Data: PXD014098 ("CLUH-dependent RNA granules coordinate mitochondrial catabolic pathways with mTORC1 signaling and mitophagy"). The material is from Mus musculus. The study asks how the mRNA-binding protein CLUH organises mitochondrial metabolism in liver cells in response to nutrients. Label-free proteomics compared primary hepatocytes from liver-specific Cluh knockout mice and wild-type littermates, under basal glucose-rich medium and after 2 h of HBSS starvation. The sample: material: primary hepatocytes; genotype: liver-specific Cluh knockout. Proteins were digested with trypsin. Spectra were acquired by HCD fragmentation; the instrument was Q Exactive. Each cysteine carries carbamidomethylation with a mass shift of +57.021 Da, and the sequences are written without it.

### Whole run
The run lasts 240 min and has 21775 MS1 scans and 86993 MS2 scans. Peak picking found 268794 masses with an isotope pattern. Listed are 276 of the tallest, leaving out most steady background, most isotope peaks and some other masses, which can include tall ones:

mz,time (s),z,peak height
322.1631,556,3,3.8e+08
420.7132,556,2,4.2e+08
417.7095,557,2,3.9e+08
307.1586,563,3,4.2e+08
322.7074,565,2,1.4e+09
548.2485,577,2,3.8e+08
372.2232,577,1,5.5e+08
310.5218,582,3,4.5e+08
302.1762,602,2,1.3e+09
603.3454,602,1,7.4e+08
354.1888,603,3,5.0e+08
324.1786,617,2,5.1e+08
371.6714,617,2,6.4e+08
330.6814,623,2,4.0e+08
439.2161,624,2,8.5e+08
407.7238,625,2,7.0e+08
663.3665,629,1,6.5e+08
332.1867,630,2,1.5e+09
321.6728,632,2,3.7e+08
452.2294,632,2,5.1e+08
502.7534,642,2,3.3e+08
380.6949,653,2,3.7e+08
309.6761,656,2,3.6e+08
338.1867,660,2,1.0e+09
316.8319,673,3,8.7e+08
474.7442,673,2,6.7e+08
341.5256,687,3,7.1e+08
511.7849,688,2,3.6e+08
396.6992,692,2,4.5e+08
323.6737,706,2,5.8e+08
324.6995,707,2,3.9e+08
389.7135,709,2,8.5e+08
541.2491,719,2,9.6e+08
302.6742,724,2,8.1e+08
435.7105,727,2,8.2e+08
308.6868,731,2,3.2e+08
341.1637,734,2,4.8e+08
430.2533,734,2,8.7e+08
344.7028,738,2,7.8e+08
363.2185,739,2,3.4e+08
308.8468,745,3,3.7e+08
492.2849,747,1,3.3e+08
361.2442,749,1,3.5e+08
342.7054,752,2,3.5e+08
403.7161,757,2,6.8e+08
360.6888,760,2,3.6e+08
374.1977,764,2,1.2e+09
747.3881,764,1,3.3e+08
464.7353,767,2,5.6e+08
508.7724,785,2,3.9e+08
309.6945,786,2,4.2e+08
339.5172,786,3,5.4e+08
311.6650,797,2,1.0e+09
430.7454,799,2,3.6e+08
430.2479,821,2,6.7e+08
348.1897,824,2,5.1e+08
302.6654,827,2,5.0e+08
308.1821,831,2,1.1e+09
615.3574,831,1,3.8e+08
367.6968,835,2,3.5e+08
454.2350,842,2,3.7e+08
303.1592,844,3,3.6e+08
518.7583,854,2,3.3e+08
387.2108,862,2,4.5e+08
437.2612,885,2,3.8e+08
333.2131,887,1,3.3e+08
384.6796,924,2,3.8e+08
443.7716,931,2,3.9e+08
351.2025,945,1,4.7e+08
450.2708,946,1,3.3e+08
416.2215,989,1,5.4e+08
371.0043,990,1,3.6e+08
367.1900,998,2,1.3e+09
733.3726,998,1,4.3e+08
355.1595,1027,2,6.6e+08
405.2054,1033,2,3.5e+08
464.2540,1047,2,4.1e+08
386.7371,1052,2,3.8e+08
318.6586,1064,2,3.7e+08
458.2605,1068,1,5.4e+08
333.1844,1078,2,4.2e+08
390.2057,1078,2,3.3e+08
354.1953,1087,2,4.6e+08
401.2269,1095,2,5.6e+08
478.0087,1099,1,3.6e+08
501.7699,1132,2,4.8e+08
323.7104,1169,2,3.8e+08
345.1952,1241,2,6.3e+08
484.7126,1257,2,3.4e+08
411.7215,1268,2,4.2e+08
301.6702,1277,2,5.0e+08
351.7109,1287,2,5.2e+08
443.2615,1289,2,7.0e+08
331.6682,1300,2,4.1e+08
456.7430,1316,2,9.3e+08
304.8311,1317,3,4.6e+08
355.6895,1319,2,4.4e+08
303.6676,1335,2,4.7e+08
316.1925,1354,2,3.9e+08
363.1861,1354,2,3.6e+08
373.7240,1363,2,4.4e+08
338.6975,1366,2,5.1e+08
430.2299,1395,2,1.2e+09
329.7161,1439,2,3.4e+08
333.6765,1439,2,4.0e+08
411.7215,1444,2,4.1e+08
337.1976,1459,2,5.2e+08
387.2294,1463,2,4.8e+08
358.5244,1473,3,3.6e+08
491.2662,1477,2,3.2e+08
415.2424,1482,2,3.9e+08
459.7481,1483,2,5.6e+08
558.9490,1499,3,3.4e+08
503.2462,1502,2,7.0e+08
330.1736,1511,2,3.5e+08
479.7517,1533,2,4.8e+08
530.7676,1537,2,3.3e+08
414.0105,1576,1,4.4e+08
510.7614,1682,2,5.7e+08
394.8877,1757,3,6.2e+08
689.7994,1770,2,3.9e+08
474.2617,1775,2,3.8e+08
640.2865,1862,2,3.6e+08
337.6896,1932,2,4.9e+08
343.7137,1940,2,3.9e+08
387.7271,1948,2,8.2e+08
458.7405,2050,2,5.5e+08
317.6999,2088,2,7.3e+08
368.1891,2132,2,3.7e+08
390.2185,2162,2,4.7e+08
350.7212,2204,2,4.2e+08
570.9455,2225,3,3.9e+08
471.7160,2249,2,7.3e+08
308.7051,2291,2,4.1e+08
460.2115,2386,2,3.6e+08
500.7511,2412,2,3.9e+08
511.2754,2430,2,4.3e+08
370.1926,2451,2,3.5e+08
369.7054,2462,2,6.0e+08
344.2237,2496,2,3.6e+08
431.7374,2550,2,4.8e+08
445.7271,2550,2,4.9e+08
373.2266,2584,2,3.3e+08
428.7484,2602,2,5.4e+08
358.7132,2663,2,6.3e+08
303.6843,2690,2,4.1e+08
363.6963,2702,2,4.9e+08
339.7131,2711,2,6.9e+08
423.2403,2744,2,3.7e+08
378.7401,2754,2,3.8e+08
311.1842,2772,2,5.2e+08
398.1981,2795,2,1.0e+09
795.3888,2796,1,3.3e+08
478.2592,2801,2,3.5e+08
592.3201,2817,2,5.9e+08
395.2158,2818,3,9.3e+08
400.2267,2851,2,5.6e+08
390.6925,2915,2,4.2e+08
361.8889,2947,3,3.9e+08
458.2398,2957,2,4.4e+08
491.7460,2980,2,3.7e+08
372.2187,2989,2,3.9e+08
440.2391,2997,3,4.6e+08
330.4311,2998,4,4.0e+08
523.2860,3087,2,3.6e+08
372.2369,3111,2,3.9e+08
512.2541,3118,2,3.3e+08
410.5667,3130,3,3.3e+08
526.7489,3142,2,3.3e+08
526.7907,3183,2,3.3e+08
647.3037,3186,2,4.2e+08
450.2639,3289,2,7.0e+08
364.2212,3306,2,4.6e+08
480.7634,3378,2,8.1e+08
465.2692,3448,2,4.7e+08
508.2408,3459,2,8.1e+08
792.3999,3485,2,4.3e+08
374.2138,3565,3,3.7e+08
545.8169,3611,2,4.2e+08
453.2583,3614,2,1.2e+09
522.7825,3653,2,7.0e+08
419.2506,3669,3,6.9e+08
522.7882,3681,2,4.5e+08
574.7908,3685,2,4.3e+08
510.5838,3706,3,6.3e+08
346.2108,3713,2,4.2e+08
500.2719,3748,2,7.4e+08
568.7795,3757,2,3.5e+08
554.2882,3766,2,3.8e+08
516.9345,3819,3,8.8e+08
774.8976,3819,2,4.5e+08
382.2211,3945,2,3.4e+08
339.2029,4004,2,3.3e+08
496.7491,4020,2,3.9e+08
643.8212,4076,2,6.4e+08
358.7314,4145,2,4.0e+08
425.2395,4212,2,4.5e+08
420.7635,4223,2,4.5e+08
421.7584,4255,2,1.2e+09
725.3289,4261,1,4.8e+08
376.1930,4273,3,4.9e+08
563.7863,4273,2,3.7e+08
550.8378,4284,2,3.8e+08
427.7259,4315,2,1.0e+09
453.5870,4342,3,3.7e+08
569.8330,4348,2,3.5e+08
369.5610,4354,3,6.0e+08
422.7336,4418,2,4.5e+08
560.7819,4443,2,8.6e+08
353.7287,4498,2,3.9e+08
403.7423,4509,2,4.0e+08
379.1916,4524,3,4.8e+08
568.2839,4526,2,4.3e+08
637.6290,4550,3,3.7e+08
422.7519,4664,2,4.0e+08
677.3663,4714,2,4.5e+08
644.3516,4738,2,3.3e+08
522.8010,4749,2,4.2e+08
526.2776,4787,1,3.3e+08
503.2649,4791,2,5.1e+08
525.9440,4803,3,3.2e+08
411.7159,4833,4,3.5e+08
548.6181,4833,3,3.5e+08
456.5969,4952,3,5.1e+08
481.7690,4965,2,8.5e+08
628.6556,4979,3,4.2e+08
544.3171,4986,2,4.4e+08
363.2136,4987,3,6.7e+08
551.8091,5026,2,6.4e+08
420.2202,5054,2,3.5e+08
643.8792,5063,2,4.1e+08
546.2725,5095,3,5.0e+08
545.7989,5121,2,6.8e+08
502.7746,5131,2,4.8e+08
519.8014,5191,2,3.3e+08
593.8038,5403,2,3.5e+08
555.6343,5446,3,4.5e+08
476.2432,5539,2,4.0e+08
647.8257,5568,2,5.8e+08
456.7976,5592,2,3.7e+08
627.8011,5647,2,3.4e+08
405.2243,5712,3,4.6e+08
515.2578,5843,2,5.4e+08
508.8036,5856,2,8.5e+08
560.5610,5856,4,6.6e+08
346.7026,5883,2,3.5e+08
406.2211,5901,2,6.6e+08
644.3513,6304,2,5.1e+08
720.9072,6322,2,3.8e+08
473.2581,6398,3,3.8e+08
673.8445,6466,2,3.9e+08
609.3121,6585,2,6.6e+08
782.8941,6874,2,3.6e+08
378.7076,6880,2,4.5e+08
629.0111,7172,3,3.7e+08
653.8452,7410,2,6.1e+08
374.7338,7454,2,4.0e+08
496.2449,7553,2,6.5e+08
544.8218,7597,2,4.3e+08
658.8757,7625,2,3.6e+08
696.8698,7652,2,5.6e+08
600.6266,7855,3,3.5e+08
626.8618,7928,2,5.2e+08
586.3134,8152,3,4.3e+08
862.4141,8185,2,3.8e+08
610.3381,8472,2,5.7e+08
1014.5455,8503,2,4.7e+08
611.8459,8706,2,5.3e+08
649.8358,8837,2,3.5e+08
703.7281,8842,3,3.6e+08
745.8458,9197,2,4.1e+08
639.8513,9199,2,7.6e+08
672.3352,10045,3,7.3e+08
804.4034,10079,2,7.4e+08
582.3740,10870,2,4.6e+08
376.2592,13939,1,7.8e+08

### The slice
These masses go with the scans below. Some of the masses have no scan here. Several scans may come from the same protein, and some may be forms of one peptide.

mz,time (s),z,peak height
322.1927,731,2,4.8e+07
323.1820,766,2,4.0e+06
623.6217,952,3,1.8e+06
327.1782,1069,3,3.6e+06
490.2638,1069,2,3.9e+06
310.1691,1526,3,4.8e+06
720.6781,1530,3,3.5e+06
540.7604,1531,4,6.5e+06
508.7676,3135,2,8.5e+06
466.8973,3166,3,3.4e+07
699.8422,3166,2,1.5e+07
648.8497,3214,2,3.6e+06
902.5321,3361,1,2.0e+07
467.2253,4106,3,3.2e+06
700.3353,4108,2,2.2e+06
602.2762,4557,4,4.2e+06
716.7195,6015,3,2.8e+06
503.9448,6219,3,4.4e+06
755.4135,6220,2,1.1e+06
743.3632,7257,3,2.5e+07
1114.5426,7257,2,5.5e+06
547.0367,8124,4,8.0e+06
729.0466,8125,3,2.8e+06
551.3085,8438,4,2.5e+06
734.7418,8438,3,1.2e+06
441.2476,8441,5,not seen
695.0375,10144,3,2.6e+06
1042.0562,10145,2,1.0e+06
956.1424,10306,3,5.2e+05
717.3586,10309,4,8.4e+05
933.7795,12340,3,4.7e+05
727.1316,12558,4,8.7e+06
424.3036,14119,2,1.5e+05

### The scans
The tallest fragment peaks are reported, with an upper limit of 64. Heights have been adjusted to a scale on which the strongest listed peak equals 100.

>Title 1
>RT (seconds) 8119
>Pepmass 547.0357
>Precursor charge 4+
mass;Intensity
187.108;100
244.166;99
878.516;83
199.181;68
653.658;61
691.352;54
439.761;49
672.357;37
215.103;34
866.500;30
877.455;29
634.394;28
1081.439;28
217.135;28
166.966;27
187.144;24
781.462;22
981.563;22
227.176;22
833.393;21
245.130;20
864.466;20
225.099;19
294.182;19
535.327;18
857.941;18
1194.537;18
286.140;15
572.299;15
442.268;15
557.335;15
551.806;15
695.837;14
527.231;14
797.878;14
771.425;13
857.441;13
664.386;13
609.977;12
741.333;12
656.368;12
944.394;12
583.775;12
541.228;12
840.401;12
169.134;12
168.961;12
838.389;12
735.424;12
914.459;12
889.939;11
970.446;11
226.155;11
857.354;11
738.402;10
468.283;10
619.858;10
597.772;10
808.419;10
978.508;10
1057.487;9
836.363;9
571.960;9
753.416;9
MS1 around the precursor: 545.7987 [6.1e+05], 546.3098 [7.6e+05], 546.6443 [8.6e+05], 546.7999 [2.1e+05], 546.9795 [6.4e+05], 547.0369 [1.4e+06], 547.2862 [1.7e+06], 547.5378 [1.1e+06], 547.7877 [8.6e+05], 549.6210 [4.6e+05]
Fragment matches:
  199.181 a2
  227.176 b2
  294.182 y2
  439.761 y8^2+
  535.327 y5
  551.806 y10^2+
  571.960 y15^3+
  572.299 y15^3+ M+1
  609.977 y16^3+
  634.394 y6
  653.658 y17^3+
  691.352 y18^3+
  781.462 y7
  857.441 y15^2+
  857.941 y15^2+ M+1
  878.516 y8
  914.459 y16^2+
Ranked matches: {"ILMNPQRDDSHPFVGLAFK": "confident"}
Likely also present: DVAIKEPLVDVVDPK, charge 3, m/z 546.31; its peaks: b2 215.103, y2 244.166, b3 286.140, y5 557.335, y6 672.357, b7 753.416, y7 771.425, b8 866.500, y9 981.563

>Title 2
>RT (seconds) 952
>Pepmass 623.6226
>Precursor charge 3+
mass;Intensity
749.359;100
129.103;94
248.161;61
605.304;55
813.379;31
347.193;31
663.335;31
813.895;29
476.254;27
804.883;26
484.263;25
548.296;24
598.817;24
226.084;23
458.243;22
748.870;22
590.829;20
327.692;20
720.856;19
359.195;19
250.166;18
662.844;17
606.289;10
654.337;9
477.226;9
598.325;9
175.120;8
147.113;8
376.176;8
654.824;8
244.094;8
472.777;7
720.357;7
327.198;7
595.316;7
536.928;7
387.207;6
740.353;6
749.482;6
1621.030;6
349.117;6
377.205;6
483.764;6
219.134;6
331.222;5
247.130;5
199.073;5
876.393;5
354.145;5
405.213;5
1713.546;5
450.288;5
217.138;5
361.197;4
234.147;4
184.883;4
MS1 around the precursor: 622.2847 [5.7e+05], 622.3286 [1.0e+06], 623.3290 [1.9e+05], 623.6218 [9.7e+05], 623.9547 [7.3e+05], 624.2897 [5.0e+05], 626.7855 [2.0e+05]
Fragment matches:
  175.120 y1
  226.084 b2-H2O
  244.094 b2
  327.692 y5^2+
  331.222 y2
  354.145 b3-H2O
  484.263 y8^2+
  548.296 y9^2+
  598.817 y10^2+
  654.337 y11-H2O^2+
  654.824 y11-NH3^2+
  663.335 y11^2+
  720.856 y12^2+
  740.353 y13-H2O^2+
  749.359 y13^2+
  804.883 y14-NH3^2+
  813.379 y14^2+
Ranked matches: {"ENQGDETQGQQPPQ[+0.9840]RR": "unlikely", "ENQGDETQGQQ[+0.9840]PPQRR": "unlikely", "ENQGDETQGQ[+0.9840]QPPQRR": "unlikely", "ENQGDETQ[+0.9840]GQQPPQRR": "unlikely"}

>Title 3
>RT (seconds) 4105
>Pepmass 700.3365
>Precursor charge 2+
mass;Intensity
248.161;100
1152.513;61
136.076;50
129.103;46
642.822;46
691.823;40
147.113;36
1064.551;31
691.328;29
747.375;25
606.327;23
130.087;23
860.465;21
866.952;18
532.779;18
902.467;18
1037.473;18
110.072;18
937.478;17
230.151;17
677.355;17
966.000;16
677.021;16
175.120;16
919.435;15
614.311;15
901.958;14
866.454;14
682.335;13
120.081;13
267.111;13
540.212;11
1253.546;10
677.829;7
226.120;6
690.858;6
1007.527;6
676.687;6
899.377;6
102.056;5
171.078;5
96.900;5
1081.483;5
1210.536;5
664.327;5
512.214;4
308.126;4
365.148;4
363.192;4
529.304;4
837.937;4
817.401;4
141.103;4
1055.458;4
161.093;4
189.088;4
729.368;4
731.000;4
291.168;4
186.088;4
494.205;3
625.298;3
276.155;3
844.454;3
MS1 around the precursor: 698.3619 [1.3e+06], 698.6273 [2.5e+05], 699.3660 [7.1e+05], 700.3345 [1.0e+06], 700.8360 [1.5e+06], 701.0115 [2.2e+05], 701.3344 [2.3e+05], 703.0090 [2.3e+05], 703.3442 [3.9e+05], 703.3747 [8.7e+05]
Fragment matches:
  120.081 imm F
  129.103 y1-H2O
  130.087 y1-NH3
  136.076 imm Y
  147.113 y1
  230.151 y2-H2O
  248.161 y2
  308.126 a3
  363.192 y3
  512.214 a5
  532.779 y9^2+
  540.212 b5
  614.311 y10^2+
  642.822 y11^2+
  691.328 prec-H2O^2+
  691.823 prec-NH3^2+
  729.368 y6-H2O
  747.375 y6
  860.465 y7
  1007.527 y8
  1037.473 b9
  1064.551 y9
  1152.513 b10
  1253.546 b11
Ranked matches: {"N[+0.9840]GYGFINRNDTK": "confident"}

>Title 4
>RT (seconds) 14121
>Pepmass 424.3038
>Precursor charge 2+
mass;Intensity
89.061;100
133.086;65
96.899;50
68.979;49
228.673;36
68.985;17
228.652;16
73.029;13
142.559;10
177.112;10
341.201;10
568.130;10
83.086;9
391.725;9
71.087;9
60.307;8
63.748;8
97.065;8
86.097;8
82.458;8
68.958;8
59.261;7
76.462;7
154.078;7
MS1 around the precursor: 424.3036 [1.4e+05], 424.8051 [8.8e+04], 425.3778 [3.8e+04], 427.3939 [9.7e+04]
Fragment matches: no assignments
Ranked matches: none found

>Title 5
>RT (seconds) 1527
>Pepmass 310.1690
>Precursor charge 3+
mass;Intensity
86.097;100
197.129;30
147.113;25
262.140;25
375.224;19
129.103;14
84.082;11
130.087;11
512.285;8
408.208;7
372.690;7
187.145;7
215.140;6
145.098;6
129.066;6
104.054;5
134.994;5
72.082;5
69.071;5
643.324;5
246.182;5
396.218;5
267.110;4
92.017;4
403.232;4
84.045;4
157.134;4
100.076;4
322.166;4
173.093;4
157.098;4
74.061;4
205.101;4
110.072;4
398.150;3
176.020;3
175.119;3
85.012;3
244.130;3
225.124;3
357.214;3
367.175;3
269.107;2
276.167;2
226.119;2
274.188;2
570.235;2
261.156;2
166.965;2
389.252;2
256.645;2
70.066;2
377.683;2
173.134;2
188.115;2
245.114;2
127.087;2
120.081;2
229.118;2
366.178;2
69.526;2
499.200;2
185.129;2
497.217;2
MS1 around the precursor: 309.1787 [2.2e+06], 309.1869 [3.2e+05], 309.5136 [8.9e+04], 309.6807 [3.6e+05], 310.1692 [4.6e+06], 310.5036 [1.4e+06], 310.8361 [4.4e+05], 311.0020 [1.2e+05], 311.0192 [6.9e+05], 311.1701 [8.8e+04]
Fragment matches:
  72.082 imm V
  74.061 y1^2+
  84.045 imm E-H2O
  84.082 imm K-NH3
  86.097 imm L/I
  104.054 imm M
  110.072 imm H
  129.103 y1-H2O
  130.087 y1-NH3
  145.098 AT-CO internal
  147.113 y1
  157.134 a2
  173.093 AT internal
  185.129 b2
  188.115 y3^2+
  229.118 EV internal
  246.182 y2
  256.645 y4^2+
  267.110 HE internal
  269.107 MH internal
  322.166 y5^2+
  357.214 y3-H2O
  366.178 HEV internal
  372.690 y6^2+
  375.224 y3
  398.150 MHE internal
  408.208 y7^2+
  497.217 MHEV internal
  499.200 TMHE internal
  512.285 y4
  643.324 y5
Ranked matches: {"IATMHEVK": "confident"}

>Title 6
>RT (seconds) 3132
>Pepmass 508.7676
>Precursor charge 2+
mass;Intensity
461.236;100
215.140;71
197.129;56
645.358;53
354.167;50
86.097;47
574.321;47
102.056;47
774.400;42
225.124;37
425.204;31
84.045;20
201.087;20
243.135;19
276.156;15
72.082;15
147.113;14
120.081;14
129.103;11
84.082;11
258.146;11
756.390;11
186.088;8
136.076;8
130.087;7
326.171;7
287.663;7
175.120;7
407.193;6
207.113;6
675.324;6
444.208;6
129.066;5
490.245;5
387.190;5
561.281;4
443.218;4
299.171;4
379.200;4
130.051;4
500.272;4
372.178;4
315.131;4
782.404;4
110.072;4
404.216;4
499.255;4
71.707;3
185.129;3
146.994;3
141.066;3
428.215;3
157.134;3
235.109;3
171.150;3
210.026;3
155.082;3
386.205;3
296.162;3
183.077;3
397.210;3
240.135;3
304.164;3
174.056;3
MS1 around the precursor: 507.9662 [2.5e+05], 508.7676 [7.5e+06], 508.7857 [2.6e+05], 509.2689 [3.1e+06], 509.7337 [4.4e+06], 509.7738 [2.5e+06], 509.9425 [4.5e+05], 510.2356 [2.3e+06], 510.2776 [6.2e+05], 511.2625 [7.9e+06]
Fragment matches:
  84.045 imm E-H2O
  84.082 imm K-NH3
  86.097 imm L/I
  102.056 a1
  129.103 y1-H2O
  130.087 y1-NH3
  147.113 y1
  215.140 a2
  225.124 b2-H2O
  243.135 b2
  258.146 y2-H2O
  276.156 y2
  354.167 b3-NH3
  386.205 y3-H2O
  387.190 y3-NH3
  404.216 y3
  499.255 QELQ internal
  500.272 y4-NH3
  756.390 y6-H2O
  774.400 y6
Ranked matches: {"ELQELQEK": "unlikely", "ELEAWGRR": "unlikely", "ELELELDR": "unlikely"}

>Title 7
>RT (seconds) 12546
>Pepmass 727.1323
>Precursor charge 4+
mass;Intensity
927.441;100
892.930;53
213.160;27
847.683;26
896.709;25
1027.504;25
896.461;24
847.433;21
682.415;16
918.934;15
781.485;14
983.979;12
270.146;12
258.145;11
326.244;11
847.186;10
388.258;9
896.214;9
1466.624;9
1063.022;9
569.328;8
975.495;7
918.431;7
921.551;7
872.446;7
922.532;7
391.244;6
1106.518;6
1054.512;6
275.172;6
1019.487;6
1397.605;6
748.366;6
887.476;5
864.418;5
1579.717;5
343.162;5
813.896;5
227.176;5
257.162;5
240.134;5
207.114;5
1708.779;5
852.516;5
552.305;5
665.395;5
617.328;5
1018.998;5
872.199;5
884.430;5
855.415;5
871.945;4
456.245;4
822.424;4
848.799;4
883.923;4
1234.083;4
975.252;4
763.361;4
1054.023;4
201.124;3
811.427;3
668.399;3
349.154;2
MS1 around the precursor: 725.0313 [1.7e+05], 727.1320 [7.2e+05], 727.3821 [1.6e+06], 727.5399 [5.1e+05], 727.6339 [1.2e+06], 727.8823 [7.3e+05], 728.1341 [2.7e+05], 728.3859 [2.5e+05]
Fragment matches: no assignments
Ranked matches: no peptide assigned

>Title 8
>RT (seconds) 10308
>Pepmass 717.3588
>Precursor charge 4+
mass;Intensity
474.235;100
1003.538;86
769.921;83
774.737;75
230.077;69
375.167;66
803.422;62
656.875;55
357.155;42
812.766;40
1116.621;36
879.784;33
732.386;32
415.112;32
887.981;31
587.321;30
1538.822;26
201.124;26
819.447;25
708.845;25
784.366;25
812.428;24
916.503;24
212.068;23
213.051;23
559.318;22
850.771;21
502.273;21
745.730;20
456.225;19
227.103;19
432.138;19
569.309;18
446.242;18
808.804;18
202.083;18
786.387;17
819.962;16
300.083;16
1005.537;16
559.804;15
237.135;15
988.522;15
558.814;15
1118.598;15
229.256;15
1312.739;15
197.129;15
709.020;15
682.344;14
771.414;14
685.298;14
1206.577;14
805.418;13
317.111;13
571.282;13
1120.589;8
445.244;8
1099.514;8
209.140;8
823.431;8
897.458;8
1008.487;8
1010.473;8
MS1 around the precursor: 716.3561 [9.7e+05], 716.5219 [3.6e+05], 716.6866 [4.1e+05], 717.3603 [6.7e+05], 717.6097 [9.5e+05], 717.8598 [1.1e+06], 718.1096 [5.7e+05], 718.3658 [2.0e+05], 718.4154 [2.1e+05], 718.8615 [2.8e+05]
Fragment matches:
  197.129 VP internal
  201.124 LS internal
  202.083 a2
  209.140 HV-CO internal
  212.068 b2-H2O
  213.051 b2-NH3
  227.103 PE internal
  230.077 b2
  237.135 HV internal
  300.083 b3-NH3
  317.111 b3
  415.112 b4-NH3
  432.138 b4
  445.244 y4
  502.273 y9^2+
  558.814 y10^2+
  656.875 y12^2+
  732.386 y6
  745.730 y20^3+
  769.921 y14^2+
  774.737 y21^3+
  786.387 y7-NH3
  803.422 y7
  812.428 y22^3+
  812.766 y22^3+ M+1
  819.447 y15^2+
  850.771 y23^3+
  879.784 y24^3+
  887.981 y16^2+
  916.503 y8
  1003.538 y9
  1116.621 y10
  1312.739 y12
  1538.822 y14
Ranked matches: {"DNSDLSMESIHVPEPVISIAMRPSNK": "confident"}

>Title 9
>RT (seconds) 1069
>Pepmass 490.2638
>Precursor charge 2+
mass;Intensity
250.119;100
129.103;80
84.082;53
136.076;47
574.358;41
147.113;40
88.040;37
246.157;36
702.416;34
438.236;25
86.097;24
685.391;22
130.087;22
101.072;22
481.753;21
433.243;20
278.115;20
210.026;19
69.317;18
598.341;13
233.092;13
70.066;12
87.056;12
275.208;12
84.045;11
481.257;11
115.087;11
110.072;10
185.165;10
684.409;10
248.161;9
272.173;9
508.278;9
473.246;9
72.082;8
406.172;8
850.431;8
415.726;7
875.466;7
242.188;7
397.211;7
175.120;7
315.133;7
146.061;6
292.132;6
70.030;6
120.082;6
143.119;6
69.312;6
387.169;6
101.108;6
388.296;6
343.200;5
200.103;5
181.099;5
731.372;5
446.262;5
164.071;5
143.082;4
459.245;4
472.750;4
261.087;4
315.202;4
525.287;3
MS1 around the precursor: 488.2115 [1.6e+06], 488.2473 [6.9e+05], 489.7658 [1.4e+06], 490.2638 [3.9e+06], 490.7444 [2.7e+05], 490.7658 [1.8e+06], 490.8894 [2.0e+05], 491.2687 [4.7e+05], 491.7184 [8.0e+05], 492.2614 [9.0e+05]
Fragment matches:
  84.045 imm E-H2O
  84.082 imm K-NH3
  86.097 imm L/I
  87.056 a1
  101.072 imm Q
  101.108 imm K
  129.103 y1-H2O
  130.087 y1-NH3
  136.076 imm Y
  147.113 y1
  242.188 LK internal
  250.119 a2
  261.087 b2-NH3
  275.208 y2
  278.115 b2
  292.132 YQ internal
  315.133 QGE internal
  343.200 y6-NH3^2+
  388.296 y3
  406.172 b3
  433.243 y7^2+
  481.257 prec-H2O^2+
  481.753 prec-NH3^2+
  574.358 y5
  684.409 y6-H2O
  685.391 y6-NH3
  702.416 y6
Ranked matches: {"NYQGELKK": "confident"}

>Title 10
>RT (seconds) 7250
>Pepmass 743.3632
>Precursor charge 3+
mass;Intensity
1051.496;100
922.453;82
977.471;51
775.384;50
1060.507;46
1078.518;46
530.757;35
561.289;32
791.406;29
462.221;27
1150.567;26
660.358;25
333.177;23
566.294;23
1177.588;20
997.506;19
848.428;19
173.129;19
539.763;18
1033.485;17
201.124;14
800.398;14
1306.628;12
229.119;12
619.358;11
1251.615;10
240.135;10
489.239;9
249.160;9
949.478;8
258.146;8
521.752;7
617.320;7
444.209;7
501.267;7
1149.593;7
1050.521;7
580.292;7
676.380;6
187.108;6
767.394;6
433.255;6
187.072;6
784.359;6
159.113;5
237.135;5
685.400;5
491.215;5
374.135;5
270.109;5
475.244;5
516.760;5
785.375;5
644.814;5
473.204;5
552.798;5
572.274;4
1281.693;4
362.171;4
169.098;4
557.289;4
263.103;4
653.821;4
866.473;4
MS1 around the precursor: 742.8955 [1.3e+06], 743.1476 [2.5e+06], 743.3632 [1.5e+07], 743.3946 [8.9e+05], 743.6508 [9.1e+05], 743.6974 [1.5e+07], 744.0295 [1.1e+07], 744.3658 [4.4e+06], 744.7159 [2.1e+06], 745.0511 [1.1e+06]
Fragment matches:
  159.113 SV-CO internal
  169.098 SV-H2O internal
  173.129 TV-CO internal
  187.072 GE internal
  187.108 SV internal
  201.124 TV internal
  229.119 VE internal
  249.160 a2
  258.146 y2-H2O
  263.103 FD internal
  333.177 y3
  362.171 FDV internal
  433.255 b3
  444.209 y4-H2O
  462.221 y4
  489.239 b9^2+
  491.215 VEFD internal
  530.757 b10-H2O^2+
  539.763 b10^2+
  561.289 y5
  580.292 b11-H2O^2+
  619.358 b5
  644.814 b12-H2O^2+
  653.821 b12^2+
  660.358 y6
  676.380 b6
  775.384 y7
  791.406 b7
  848.428 b8
  922.453 y8
  949.478 a9
  977.471 b9
  1033.485 y9-H2O
  1050.521 a10
  1051.496 y9
  1060.507 b10-H2O
  1078.518 b10
  1149.593 a11
  1150.567 y10
  1177.588 b11
  1251.615 y11
  1306.628 b12
Ranked matches: {"YLRSVGDGETVEFDVVEGEK": "confident"}

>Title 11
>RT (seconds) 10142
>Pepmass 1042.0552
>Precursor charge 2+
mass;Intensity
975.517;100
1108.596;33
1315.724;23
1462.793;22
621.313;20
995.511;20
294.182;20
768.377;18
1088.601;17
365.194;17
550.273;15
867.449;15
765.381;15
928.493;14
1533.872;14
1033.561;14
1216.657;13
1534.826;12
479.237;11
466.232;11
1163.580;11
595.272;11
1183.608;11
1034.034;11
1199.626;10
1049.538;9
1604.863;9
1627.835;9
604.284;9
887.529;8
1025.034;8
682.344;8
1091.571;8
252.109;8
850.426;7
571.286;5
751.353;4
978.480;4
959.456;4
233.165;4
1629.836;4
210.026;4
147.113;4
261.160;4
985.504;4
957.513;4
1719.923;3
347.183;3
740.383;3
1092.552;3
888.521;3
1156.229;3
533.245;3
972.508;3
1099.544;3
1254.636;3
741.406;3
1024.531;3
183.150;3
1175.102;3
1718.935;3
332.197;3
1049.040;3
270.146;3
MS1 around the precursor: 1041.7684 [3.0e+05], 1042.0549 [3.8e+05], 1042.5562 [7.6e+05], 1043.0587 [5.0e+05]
Fragment matches:
  147.113 y1
  252.109 NH internal
  294.182 y2
  347.183 b3-H2O
  365.194 b3
  466.232 y4
  479.237 b4
  533.245 b5-NH3
  550.273 b5
  595.272 y5
  604.284 b6-NH3
  621.313 b6
  740.383 a7
  751.353 b7-NH3
  765.381 y7
  768.377 b7
  850.426 b8-NH3
  867.449 b8
  928.493 y17^2+
  957.513 y9-H2O
  975.517 y9
  978.480 b9-NH3
  985.504 y18^2+
  995.511 b9
  1088.601 y10
  1091.571 b10-NH3
  1108.596 b10
  1199.626 y11-NH3
  1216.657 y11
  1315.724 y12
  1462.793 y13
  1604.863 y15
  1718.935 y16
  1719.923 y16 M+1
Ranked matches: {"LNHNAAFVQIPIGLEGDFK": "confident"}

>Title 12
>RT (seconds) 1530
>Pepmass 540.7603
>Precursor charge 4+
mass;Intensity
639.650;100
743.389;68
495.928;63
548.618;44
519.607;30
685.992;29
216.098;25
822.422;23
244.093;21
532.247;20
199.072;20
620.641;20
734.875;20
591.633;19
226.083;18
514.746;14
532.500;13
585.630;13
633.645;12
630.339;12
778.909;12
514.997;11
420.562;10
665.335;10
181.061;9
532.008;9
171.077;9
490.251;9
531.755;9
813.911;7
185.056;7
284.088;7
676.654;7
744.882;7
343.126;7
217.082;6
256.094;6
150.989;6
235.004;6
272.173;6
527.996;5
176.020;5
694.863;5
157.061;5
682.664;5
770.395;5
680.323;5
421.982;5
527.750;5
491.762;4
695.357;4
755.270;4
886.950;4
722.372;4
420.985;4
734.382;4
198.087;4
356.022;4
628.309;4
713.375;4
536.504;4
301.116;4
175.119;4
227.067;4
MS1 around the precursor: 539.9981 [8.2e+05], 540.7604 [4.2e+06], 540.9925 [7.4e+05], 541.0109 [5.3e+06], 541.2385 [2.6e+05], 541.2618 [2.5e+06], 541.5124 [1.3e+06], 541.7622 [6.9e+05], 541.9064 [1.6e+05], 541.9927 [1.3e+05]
Fragment matches:
  175.119 y1
  199.072 SE-H2O internal
  216.098 a2
  217.082 SE internal
  226.083 b2-H2O
  227.067 b2-NH3
  244.093 b2
  284.088 b3-NH3
  301.116 b3
  420.562 y10^3+
  495.928 y12^3+
  519.607 y13^3+
  536.504 prec-NH3^4+
  548.618 y14^3+
  591.633 y15^3+
  620.641 y16^3+
  630.339 y10^2+
  639.650 y17^3+
  682.664 y18^3+
  694.863 y11^2+
  734.382 y12-H2O^2+
  734.875 y12-NH3^2+
  743.389 y12^2+
  770.395 y13-NH3^2+
  778.909 y13^2+
  813.911 y14-NH3^2+
  822.422 y14^2+
  886.950 y15^2+
Ranked matches: {"NEGSESAPEGQAQQRRPYR": "confident"}

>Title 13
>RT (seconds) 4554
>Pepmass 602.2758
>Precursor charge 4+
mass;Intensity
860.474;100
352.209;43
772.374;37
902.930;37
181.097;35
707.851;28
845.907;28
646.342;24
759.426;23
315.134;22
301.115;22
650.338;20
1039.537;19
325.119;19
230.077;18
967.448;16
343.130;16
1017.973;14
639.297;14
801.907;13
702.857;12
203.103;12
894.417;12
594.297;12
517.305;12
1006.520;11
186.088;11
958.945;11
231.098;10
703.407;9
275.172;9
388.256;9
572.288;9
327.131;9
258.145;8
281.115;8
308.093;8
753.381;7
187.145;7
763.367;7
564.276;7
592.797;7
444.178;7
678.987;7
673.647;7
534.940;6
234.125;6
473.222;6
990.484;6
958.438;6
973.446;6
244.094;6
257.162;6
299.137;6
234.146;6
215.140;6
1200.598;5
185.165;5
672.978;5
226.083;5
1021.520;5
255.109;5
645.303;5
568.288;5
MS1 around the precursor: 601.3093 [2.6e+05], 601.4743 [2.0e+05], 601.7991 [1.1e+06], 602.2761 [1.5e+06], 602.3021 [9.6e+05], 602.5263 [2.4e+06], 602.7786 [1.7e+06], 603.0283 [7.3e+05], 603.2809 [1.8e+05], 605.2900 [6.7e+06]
Fragment matches: no assignments
Ranked matches: unassigned

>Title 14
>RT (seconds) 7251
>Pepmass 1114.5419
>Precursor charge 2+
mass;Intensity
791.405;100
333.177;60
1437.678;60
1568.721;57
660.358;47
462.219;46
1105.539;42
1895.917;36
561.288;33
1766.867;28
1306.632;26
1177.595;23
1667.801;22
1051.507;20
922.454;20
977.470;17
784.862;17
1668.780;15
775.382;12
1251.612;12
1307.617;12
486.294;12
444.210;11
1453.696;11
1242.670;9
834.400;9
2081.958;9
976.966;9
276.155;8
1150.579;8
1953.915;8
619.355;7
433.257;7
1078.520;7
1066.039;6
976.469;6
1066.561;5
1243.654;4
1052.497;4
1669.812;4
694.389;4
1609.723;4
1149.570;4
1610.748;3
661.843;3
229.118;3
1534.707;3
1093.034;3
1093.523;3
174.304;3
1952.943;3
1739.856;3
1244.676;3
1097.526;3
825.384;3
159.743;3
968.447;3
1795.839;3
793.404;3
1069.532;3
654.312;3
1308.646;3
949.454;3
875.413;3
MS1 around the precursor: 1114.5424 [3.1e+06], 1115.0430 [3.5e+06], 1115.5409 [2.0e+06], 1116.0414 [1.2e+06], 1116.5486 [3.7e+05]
Same neutral mass as scan 10, in a different charge state and at about the same time. The peaks in common include that scan's y4, y5, y6, y7, y8, y9, y10 and y11.
Fragment matches:
  229.118 VE internal
  276.155 y2
  333.177 y3
  433.257 b3
  444.210 y4-H2O
  462.219 y4
  561.288 y5
  619.355 b5
  660.358 y6
  775.382 y7
  784.862 b14^2+
  791.405 b7
  825.384 b15-H2O^2+
  834.400 b15^2+
  875.413 b16-NH3^2+
  922.454 y8
  968.447 b18-NH3^2+
  976.469 y18^2+
  976.966 b18^2+
  977.470 b9
  1051.507 y9
  1078.520 b10
  1105.539 prec-H2O^2+
  1150.579 y10
  1177.595 b11
  1251.612 y11
  1306.632 b12
  1437.678 y13
  1453.696 b13
  1534.707 y14-H2O
  1568.721 b14
  1609.723 y15
  1667.801 b15
  1766.867 b16
  1795.839 y17
  1895.917 b17
  1952.943 b18
  2081.958 b19
Ranked matches: {"YLRSVGDGETVEFDVVEGEK": "confident"}

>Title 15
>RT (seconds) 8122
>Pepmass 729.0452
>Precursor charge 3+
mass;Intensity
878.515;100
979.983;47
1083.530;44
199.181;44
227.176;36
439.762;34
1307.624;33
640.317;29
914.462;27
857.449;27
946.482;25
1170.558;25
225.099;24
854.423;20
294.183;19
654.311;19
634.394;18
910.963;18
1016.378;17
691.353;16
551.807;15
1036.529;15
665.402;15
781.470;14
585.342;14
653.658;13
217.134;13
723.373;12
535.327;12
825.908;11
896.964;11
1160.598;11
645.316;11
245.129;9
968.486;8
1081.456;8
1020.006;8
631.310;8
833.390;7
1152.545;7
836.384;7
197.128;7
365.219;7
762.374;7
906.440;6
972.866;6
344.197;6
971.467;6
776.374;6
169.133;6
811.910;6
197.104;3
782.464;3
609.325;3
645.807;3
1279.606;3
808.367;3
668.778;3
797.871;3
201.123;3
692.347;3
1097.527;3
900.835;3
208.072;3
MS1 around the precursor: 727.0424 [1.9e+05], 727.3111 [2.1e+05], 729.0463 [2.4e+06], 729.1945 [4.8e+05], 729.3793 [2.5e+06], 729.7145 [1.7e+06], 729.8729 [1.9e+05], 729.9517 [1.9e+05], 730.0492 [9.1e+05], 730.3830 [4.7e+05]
Same neutral mass as scan 1, at another charge and at about the same time. The peaks in common include scan 1's y7, y8, y8^2+, y10^2+, y15^2+, y16^2+, y17^3+ and y18^3+.
Fragment matches:
  197.104 SH-CO internal
  199.181 a2
  217.134 PF-CO internal
  225.099 SH internal
  227.176 b2
  245.129 PF internal
  294.183 y2
  344.197 PFV internal
  365.219 y3
  439.762 y8^2+
  535.327 y5
  551.807 y10^2+
  585.342 PFVGLA internal
  609.325 y11^2+
  634.394 y6
  645.316 b11-H2O^2+
  645.807 b11-NH3^2+
  653.658 y17^3+
  654.311 b11^2+
  691.353 y18^3+
  723.373 prec-NH3^3+
  776.374 b13^2+
  781.470 y7
  825.908 b14^2+
  854.423 b15^2+
  857.449 y15^2+
  878.515 y8
  910.963 b16^2+
  914.462 y16^2+
  946.482 b17^2+
  971.467 y17-NH3^2+
  979.983 y17^2+
  1020.006 b18^2+
  1036.529 y18^2+
  1083.530 b9
  1152.545 b10-H2O
  1170.558 b10
  1307.624 b11
Ranked matches: {"ILMNPQRDDSHPFVGLAFK": "confident"}

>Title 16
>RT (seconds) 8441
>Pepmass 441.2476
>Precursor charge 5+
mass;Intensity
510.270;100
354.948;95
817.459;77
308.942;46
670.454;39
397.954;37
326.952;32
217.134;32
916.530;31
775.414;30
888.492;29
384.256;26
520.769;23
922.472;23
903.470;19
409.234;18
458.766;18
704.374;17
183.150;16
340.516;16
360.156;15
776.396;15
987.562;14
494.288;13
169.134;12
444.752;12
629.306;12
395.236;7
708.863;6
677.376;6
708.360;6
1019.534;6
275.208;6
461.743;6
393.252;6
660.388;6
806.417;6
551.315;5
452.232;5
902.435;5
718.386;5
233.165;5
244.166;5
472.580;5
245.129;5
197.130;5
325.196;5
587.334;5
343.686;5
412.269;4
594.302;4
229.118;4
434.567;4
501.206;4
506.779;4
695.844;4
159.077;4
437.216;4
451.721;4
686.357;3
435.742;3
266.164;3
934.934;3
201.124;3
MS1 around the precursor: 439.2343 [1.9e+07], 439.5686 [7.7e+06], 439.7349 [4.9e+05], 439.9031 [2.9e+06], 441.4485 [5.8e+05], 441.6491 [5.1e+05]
Fragment matches:
  169.134 PV-CO internal
  197.130 PV internal
  217.134 PF-CO internal
  245.129 PF internal
  266.164 HK internal
  275.208 y2
  340.516 y8^3+
  343.686 b6-H2O^2+
  360.156 PFD internal
  395.236 y3-NH3
  409.234 b7^2+
  412.269 y3
  458.766 b8^2+
  461.743 y7^2+
  494.288 b9^2+
  510.270 y8^2+
  660.388 y5
  686.357 b6-H2O
  704.374 b6
  775.414 y6
  817.459 b7
  916.530 b8
  922.472 y7
  987.562 b9
  1019.534 y8
Ranked matches: {"VAFRETIVAPVPFDFTHKK": "confident"}

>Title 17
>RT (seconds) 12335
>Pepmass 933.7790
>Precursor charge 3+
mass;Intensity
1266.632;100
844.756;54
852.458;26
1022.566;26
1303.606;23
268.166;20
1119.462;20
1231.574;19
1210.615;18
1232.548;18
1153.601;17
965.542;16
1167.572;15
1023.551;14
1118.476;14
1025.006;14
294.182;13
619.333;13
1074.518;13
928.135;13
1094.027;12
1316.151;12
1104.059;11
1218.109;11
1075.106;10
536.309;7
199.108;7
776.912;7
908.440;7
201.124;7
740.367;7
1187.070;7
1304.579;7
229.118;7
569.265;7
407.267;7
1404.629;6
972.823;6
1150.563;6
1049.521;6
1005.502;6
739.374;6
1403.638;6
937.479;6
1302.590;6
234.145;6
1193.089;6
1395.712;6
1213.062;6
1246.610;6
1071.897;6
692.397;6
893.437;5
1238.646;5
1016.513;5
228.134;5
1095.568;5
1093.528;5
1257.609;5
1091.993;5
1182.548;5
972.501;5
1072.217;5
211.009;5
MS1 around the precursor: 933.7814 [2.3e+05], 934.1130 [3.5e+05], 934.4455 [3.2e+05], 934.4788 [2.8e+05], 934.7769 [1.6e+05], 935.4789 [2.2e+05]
Fragment matches: no assignments
Ranked matches: no peptide assigned

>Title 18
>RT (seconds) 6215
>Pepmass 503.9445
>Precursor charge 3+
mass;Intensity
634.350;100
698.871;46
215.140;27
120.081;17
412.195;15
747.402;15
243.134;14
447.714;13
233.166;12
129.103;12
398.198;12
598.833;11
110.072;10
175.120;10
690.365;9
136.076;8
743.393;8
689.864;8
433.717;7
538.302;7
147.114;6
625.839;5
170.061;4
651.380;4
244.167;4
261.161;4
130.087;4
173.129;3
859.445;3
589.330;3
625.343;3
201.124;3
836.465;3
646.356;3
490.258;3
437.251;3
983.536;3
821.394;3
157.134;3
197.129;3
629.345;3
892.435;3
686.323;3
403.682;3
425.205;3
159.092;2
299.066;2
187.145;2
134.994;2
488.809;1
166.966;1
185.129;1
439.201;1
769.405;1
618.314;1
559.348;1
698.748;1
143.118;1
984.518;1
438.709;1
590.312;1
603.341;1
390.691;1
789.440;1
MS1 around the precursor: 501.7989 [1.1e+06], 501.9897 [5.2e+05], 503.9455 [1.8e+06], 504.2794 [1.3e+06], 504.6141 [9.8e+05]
Fragment matches:
  120.081 imm F
  136.076 imm Y
  175.120 y1
  215.140 a2
  243.134 b2
  437.251 y3
  538.302 y4
  598.833 y10^2+
  625.343 y11-H2O^2+
  625.839 y11-NH3^2+
  634.350 y11^2+
  651.380 y5
  689.864 y12-H2O^2+
  690.365 y12-NH3^2+
  698.871 y12^2+
  836.465 y7
  859.445 b8
  983.536 y8
Ranked matches: {"LEAGRFGQLTYVR": "confident"}

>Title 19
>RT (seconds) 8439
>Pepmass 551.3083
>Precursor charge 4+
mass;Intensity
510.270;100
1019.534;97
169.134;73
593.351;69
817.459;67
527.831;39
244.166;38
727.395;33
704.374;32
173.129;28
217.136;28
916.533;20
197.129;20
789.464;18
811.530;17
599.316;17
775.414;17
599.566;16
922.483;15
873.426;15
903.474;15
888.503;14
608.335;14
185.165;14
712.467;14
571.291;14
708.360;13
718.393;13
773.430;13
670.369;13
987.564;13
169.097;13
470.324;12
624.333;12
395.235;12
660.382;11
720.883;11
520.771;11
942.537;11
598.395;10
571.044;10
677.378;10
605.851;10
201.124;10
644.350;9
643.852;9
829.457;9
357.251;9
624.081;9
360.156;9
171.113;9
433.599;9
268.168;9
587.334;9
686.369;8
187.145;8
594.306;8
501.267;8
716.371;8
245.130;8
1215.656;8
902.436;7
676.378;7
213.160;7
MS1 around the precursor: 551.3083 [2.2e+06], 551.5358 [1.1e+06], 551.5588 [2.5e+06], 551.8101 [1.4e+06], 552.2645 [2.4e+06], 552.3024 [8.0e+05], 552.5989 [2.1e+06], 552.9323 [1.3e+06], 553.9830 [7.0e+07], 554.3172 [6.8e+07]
The same neutral mass as scan 16, in a different charge state and at about the same time. Shared peaks include that scan's b7, b8, b9, y5, y6, y7, y8 and y8^2+.
Fragment matches:
  171.113 b2
  268.168 VAP internal
  360.156 PFD internal
  501.267 y8-H2O^2+
  510.270 y8^2+
  608.335 y10^2+
  643.852 y11^2+
  644.350 y11^2+ M+1
  660.382 y5
  676.378 a6
  686.369 b6-H2O
  704.374 b6
  775.414 y6
  789.464 a7
  817.459 b7
  916.533 b8
  922.483 y7
  987.564 b9
  1019.534 y8
  1215.656 y10
Ranked matches: {"VAFRETIVAPVPFDFTHKK": "confident"}

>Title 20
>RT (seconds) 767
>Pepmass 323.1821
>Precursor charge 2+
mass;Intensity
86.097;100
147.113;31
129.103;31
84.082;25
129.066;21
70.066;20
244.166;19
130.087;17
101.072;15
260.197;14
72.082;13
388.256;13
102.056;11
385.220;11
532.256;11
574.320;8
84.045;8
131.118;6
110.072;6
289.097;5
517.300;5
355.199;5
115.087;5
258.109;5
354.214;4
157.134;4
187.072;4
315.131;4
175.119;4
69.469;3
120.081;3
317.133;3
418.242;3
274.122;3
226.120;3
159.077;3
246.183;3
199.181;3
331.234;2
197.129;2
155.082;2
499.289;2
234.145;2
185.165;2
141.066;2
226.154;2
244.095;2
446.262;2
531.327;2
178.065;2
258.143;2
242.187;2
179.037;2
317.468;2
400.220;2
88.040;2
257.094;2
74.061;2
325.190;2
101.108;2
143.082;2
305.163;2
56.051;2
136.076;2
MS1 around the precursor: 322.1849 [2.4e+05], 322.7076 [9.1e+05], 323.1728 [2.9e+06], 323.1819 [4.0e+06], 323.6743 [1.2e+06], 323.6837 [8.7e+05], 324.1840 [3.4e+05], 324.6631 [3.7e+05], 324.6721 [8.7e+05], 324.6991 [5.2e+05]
Fragment matches:
  84.045 imm E-H2O
  84.082 imm K-NH3
  86.097 imm L/I
  101.072 a2
  101.108 imm K
  102.056 imm E
  129.066 b2
  129.103 y1-H2O
  130.087 y1-NH3
  147.113 y1
  159.077 GE-CO internal
  187.072 GE internal
  242.187 y2-H2O
  244.095 GEG internal
  258.109 b3
  260.197 y2
  315.131 b4
  331.234 y3
  388.256 y4
  499.289 y5-H2O
  517.300 y5
  574.320 y6
Ranked matches: {"AGEGALK": "confident"}

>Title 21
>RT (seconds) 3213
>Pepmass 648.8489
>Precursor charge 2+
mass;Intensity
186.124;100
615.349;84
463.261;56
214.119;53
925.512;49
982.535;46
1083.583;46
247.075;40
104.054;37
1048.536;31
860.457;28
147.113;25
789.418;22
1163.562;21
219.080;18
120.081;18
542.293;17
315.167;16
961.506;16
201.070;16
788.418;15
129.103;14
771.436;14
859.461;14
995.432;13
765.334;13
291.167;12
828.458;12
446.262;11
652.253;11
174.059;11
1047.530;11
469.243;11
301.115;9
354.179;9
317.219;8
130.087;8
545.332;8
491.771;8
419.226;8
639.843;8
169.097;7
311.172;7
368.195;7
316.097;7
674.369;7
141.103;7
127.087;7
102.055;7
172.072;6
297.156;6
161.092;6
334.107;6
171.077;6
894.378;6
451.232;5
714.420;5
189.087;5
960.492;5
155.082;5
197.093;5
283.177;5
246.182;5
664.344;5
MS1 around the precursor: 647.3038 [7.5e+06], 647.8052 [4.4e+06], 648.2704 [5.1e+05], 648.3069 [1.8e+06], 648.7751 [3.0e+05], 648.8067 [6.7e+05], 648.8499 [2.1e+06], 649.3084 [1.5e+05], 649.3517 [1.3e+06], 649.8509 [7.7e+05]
Fragment matches:
  127.087 GP-CO internal
  129.103 y1-H2O
  130.087 y1-NH3
  147.113 y1
  155.082 GP internal
  186.124 a2
  197.093 b2-NH3
  214.119 b2
  291.167 y3
  297.156 b3-H2O
  311.172 PGGV internal
  315.167 b3
  354.179 b4-H2O
  419.226 y4
  451.232 b5-H2O
  463.261 y10^2+
  469.243 b5
  491.771 y11^2+
  542.293 y12^2+
  615.349 y6
  639.843 prec-H2O^2+
  664.344 b8-H2O
  714.420 y7
  771.436 y8
  828.458 y9
  860.457 b10-H2O
  925.512 y10
  982.535 y11
  1083.583 y12
Ranked matches: {"NVTGPGGVPVQGSK": "confident"}

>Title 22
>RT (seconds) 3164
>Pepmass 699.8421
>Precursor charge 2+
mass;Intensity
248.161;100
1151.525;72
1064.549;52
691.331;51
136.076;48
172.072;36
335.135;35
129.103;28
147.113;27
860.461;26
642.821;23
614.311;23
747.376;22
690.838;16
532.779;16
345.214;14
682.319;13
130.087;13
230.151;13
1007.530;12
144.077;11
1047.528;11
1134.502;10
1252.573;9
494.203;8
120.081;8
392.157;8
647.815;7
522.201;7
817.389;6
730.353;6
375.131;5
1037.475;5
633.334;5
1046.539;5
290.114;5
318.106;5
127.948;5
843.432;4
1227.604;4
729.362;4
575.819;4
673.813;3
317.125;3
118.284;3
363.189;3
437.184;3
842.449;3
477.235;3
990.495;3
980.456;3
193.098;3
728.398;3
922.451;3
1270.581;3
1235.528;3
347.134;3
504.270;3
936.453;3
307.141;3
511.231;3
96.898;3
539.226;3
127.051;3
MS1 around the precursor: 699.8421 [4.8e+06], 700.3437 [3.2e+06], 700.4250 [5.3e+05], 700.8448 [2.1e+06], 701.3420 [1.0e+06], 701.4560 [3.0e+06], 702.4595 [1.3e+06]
Relative to scan 3, the neutral mass is about 0.99 Da lighter. Shared peaks include that scan's y3, y6, y7, y8, y9, y9^2+, y10^2+ and y11^2+. Moved by the same mass: that scan's b5 to 539.226, b10 to 1151.525, b11 to 1252.573.
Fragment matches:
  120.081 imm F
  129.103 y1-H2O
  130.087 y1-NH3
  136.076 imm Y
  144.077 a2
  147.113 y1
  172.072 b2
  230.151 y2-H2O
  248.161 y2
  307.141 a3
  317.125 b3-H2O
  318.106 b3-NH3
  335.135 b3
  363.189 y3
  375.131 b4-NH3
  392.157 b4
  477.235 y4
  504.270 y8^2+
  511.231 a5
  522.201 b5-NH3
  532.779 y9^2+
  539.226 b5
  614.311 y10^2+
  633.334 y5
  642.821 y11^2+
  690.838 prec-H2O^2+
  691.331 prec-NH3^2+
  729.362 y6-H2O
  730.353 y6-NH3
  747.376 y6
  842.449 y7-H2O
  843.432 y7-NH3
  860.461 y7
  922.451 b8
  990.495 y8-NH3
  1007.530 y8
  1046.539 y9-H2O
  1047.528 y9-NH3
  1064.549 y9
  1134.502 b10-NH3
  1151.525 b10
  1227.604 y10
  1252.573 b11
Ranked matches: {"NGYGFINRNDTK": "confident"}

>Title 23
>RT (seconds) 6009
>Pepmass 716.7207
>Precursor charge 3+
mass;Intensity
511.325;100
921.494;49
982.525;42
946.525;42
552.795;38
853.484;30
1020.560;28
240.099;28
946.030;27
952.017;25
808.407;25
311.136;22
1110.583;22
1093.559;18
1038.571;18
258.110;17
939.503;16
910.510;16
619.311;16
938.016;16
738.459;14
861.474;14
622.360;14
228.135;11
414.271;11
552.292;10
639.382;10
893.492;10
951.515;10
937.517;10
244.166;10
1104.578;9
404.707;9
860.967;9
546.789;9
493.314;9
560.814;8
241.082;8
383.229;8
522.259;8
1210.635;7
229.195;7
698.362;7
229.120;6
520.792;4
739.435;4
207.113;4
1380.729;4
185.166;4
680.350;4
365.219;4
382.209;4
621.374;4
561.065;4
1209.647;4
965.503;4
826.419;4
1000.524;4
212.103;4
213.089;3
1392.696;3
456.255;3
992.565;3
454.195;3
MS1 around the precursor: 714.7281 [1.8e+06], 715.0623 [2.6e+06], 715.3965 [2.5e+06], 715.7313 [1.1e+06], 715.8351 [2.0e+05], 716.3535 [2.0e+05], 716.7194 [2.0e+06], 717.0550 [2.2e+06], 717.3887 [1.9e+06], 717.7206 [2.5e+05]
Fragment matches:
  228.135 VQ internal
  240.099 b2-H2O
  241.082 b2-NH3
  258.110 b2
  311.136 b3-H2O
  365.219 PPGL internal
  404.707 b8-H2O^2+
  414.271 y4
  511.325 y5
  546.789 y10-H2O^2+
  622.360 y6-NH3
  639.382 y6
  680.350 b6-H2O
  698.362 b6
  738.459 y7
  808.407 b8-H2O
  826.419 b8
  853.484 y8
  860.967 y16^2+
  861.474 y16^2+ M+1
  910.510 y17^2+
  921.494 b9-H2O
  937.517 y18-NH3^2+
  938.016 y18-NH3^2+ M+1
  939.503 b9
  946.030 y18^2+
  946.525 y18^2+ M+1
  965.503 y9-NH3
  982.525 y9
  1020.560 b10-H2O
  1038.571 b10
  1093.559 y10-NH3
  1110.583 y10
  1209.647 y11
  1392.696 b13-H2O
Ranked matches: {"EQAVNRAGIVQEDVQPPGLK": "confident"}

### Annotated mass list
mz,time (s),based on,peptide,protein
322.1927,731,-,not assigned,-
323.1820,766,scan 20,AGEGALK,Gfm1
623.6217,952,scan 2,ENQGDETQGQQPPQ[+0.9840]RR (site uncertain),Ybx1
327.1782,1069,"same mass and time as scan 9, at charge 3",NYQGELKK,Gfm1
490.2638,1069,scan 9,NYQGELKK,Gfm1
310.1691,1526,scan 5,IATMHEVK,Gfm1
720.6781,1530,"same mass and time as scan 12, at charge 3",NEGSESAPEGQAQQRRPYR,Ybx1
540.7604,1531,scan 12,NEGSESAPEGQAQQRRPYR,Ybx1
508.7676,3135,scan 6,ELQELQEK (only a guess),-
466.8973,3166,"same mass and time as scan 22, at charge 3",NGYGFINRNDTK,Ybx1 (or a close relative)
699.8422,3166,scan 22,NGYGFINRNDTK,Ybx1 (or a close relative)
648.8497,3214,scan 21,NVTGPGGVPVQGSK,Ybx1
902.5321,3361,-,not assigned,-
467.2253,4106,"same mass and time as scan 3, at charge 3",N[+0.9840]GYGFINRNDTK,Ybx1 (or a close relative)
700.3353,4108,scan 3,N[+0.9840]GYGFINRNDTK,Ybx1 (or a close relative)
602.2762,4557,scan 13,not assigned,-
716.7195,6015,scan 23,EQAVNRAGIVQEDVQPPGLK,Smim20
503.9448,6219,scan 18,LEAGRFGQLTYVR,Gfm1
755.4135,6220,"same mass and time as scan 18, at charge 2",LEAGRFGQLTYVR,Gfm1
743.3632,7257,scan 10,YLRSVGDGETVEFDVVEGEK,Ybx1 (or a close relative)
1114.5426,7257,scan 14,YLRSVGDGETVEFDVVEGEK,Ybx1 (or a close relative)
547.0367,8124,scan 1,ILMNPQRDDSHPFVGLAFK,Gfm1
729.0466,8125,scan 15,ILMNPQRDDSHPFVGLAFK,Gfm1
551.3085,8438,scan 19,VAFRETIVAPVPFDFTHKK,Gfm1
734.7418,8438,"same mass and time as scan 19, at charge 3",VAFRETIVAPVPFDFTHKK,Gfm1
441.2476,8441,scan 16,VAFRETIVAPVPFDFTHKK,Gfm1
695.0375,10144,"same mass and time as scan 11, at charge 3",LNHNAAFVQIPIGLEGDFK,Gfm1
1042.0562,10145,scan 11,LNHNAAFVQIPIGLEGDFK,Gfm1
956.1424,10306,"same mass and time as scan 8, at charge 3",DNSDLSMESIHVPEPVISIAMRPSNK,Gfm1
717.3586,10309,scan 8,DNSDLSMESIHVPEPVISIAMRPSNK,Gfm1
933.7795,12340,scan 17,not assigned,-
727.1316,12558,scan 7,not assigned,-
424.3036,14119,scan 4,not assigned,-

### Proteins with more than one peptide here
- Scans 1, 5, 8, 9, 11, 15, 16, 18, 19 and 20: 8 peptides of Elongation factor G, mitochondrial (Gfm1, Q8K0D5). These scans cover residues 74-81, 195-213, 341-380, 435-460, 523-541 and 629-635 of its 751 residues.
- Scans 2, 3, 10, 12, 14, 21 and 22: 5 peptides of Y-box-binding protein 1 (Ybx1, P62960). These scans cover residues 68-79, 97-116, 122-135, 169-187 and 263-278 of its 322 residues. 2 of the peptides could also come from a close relative.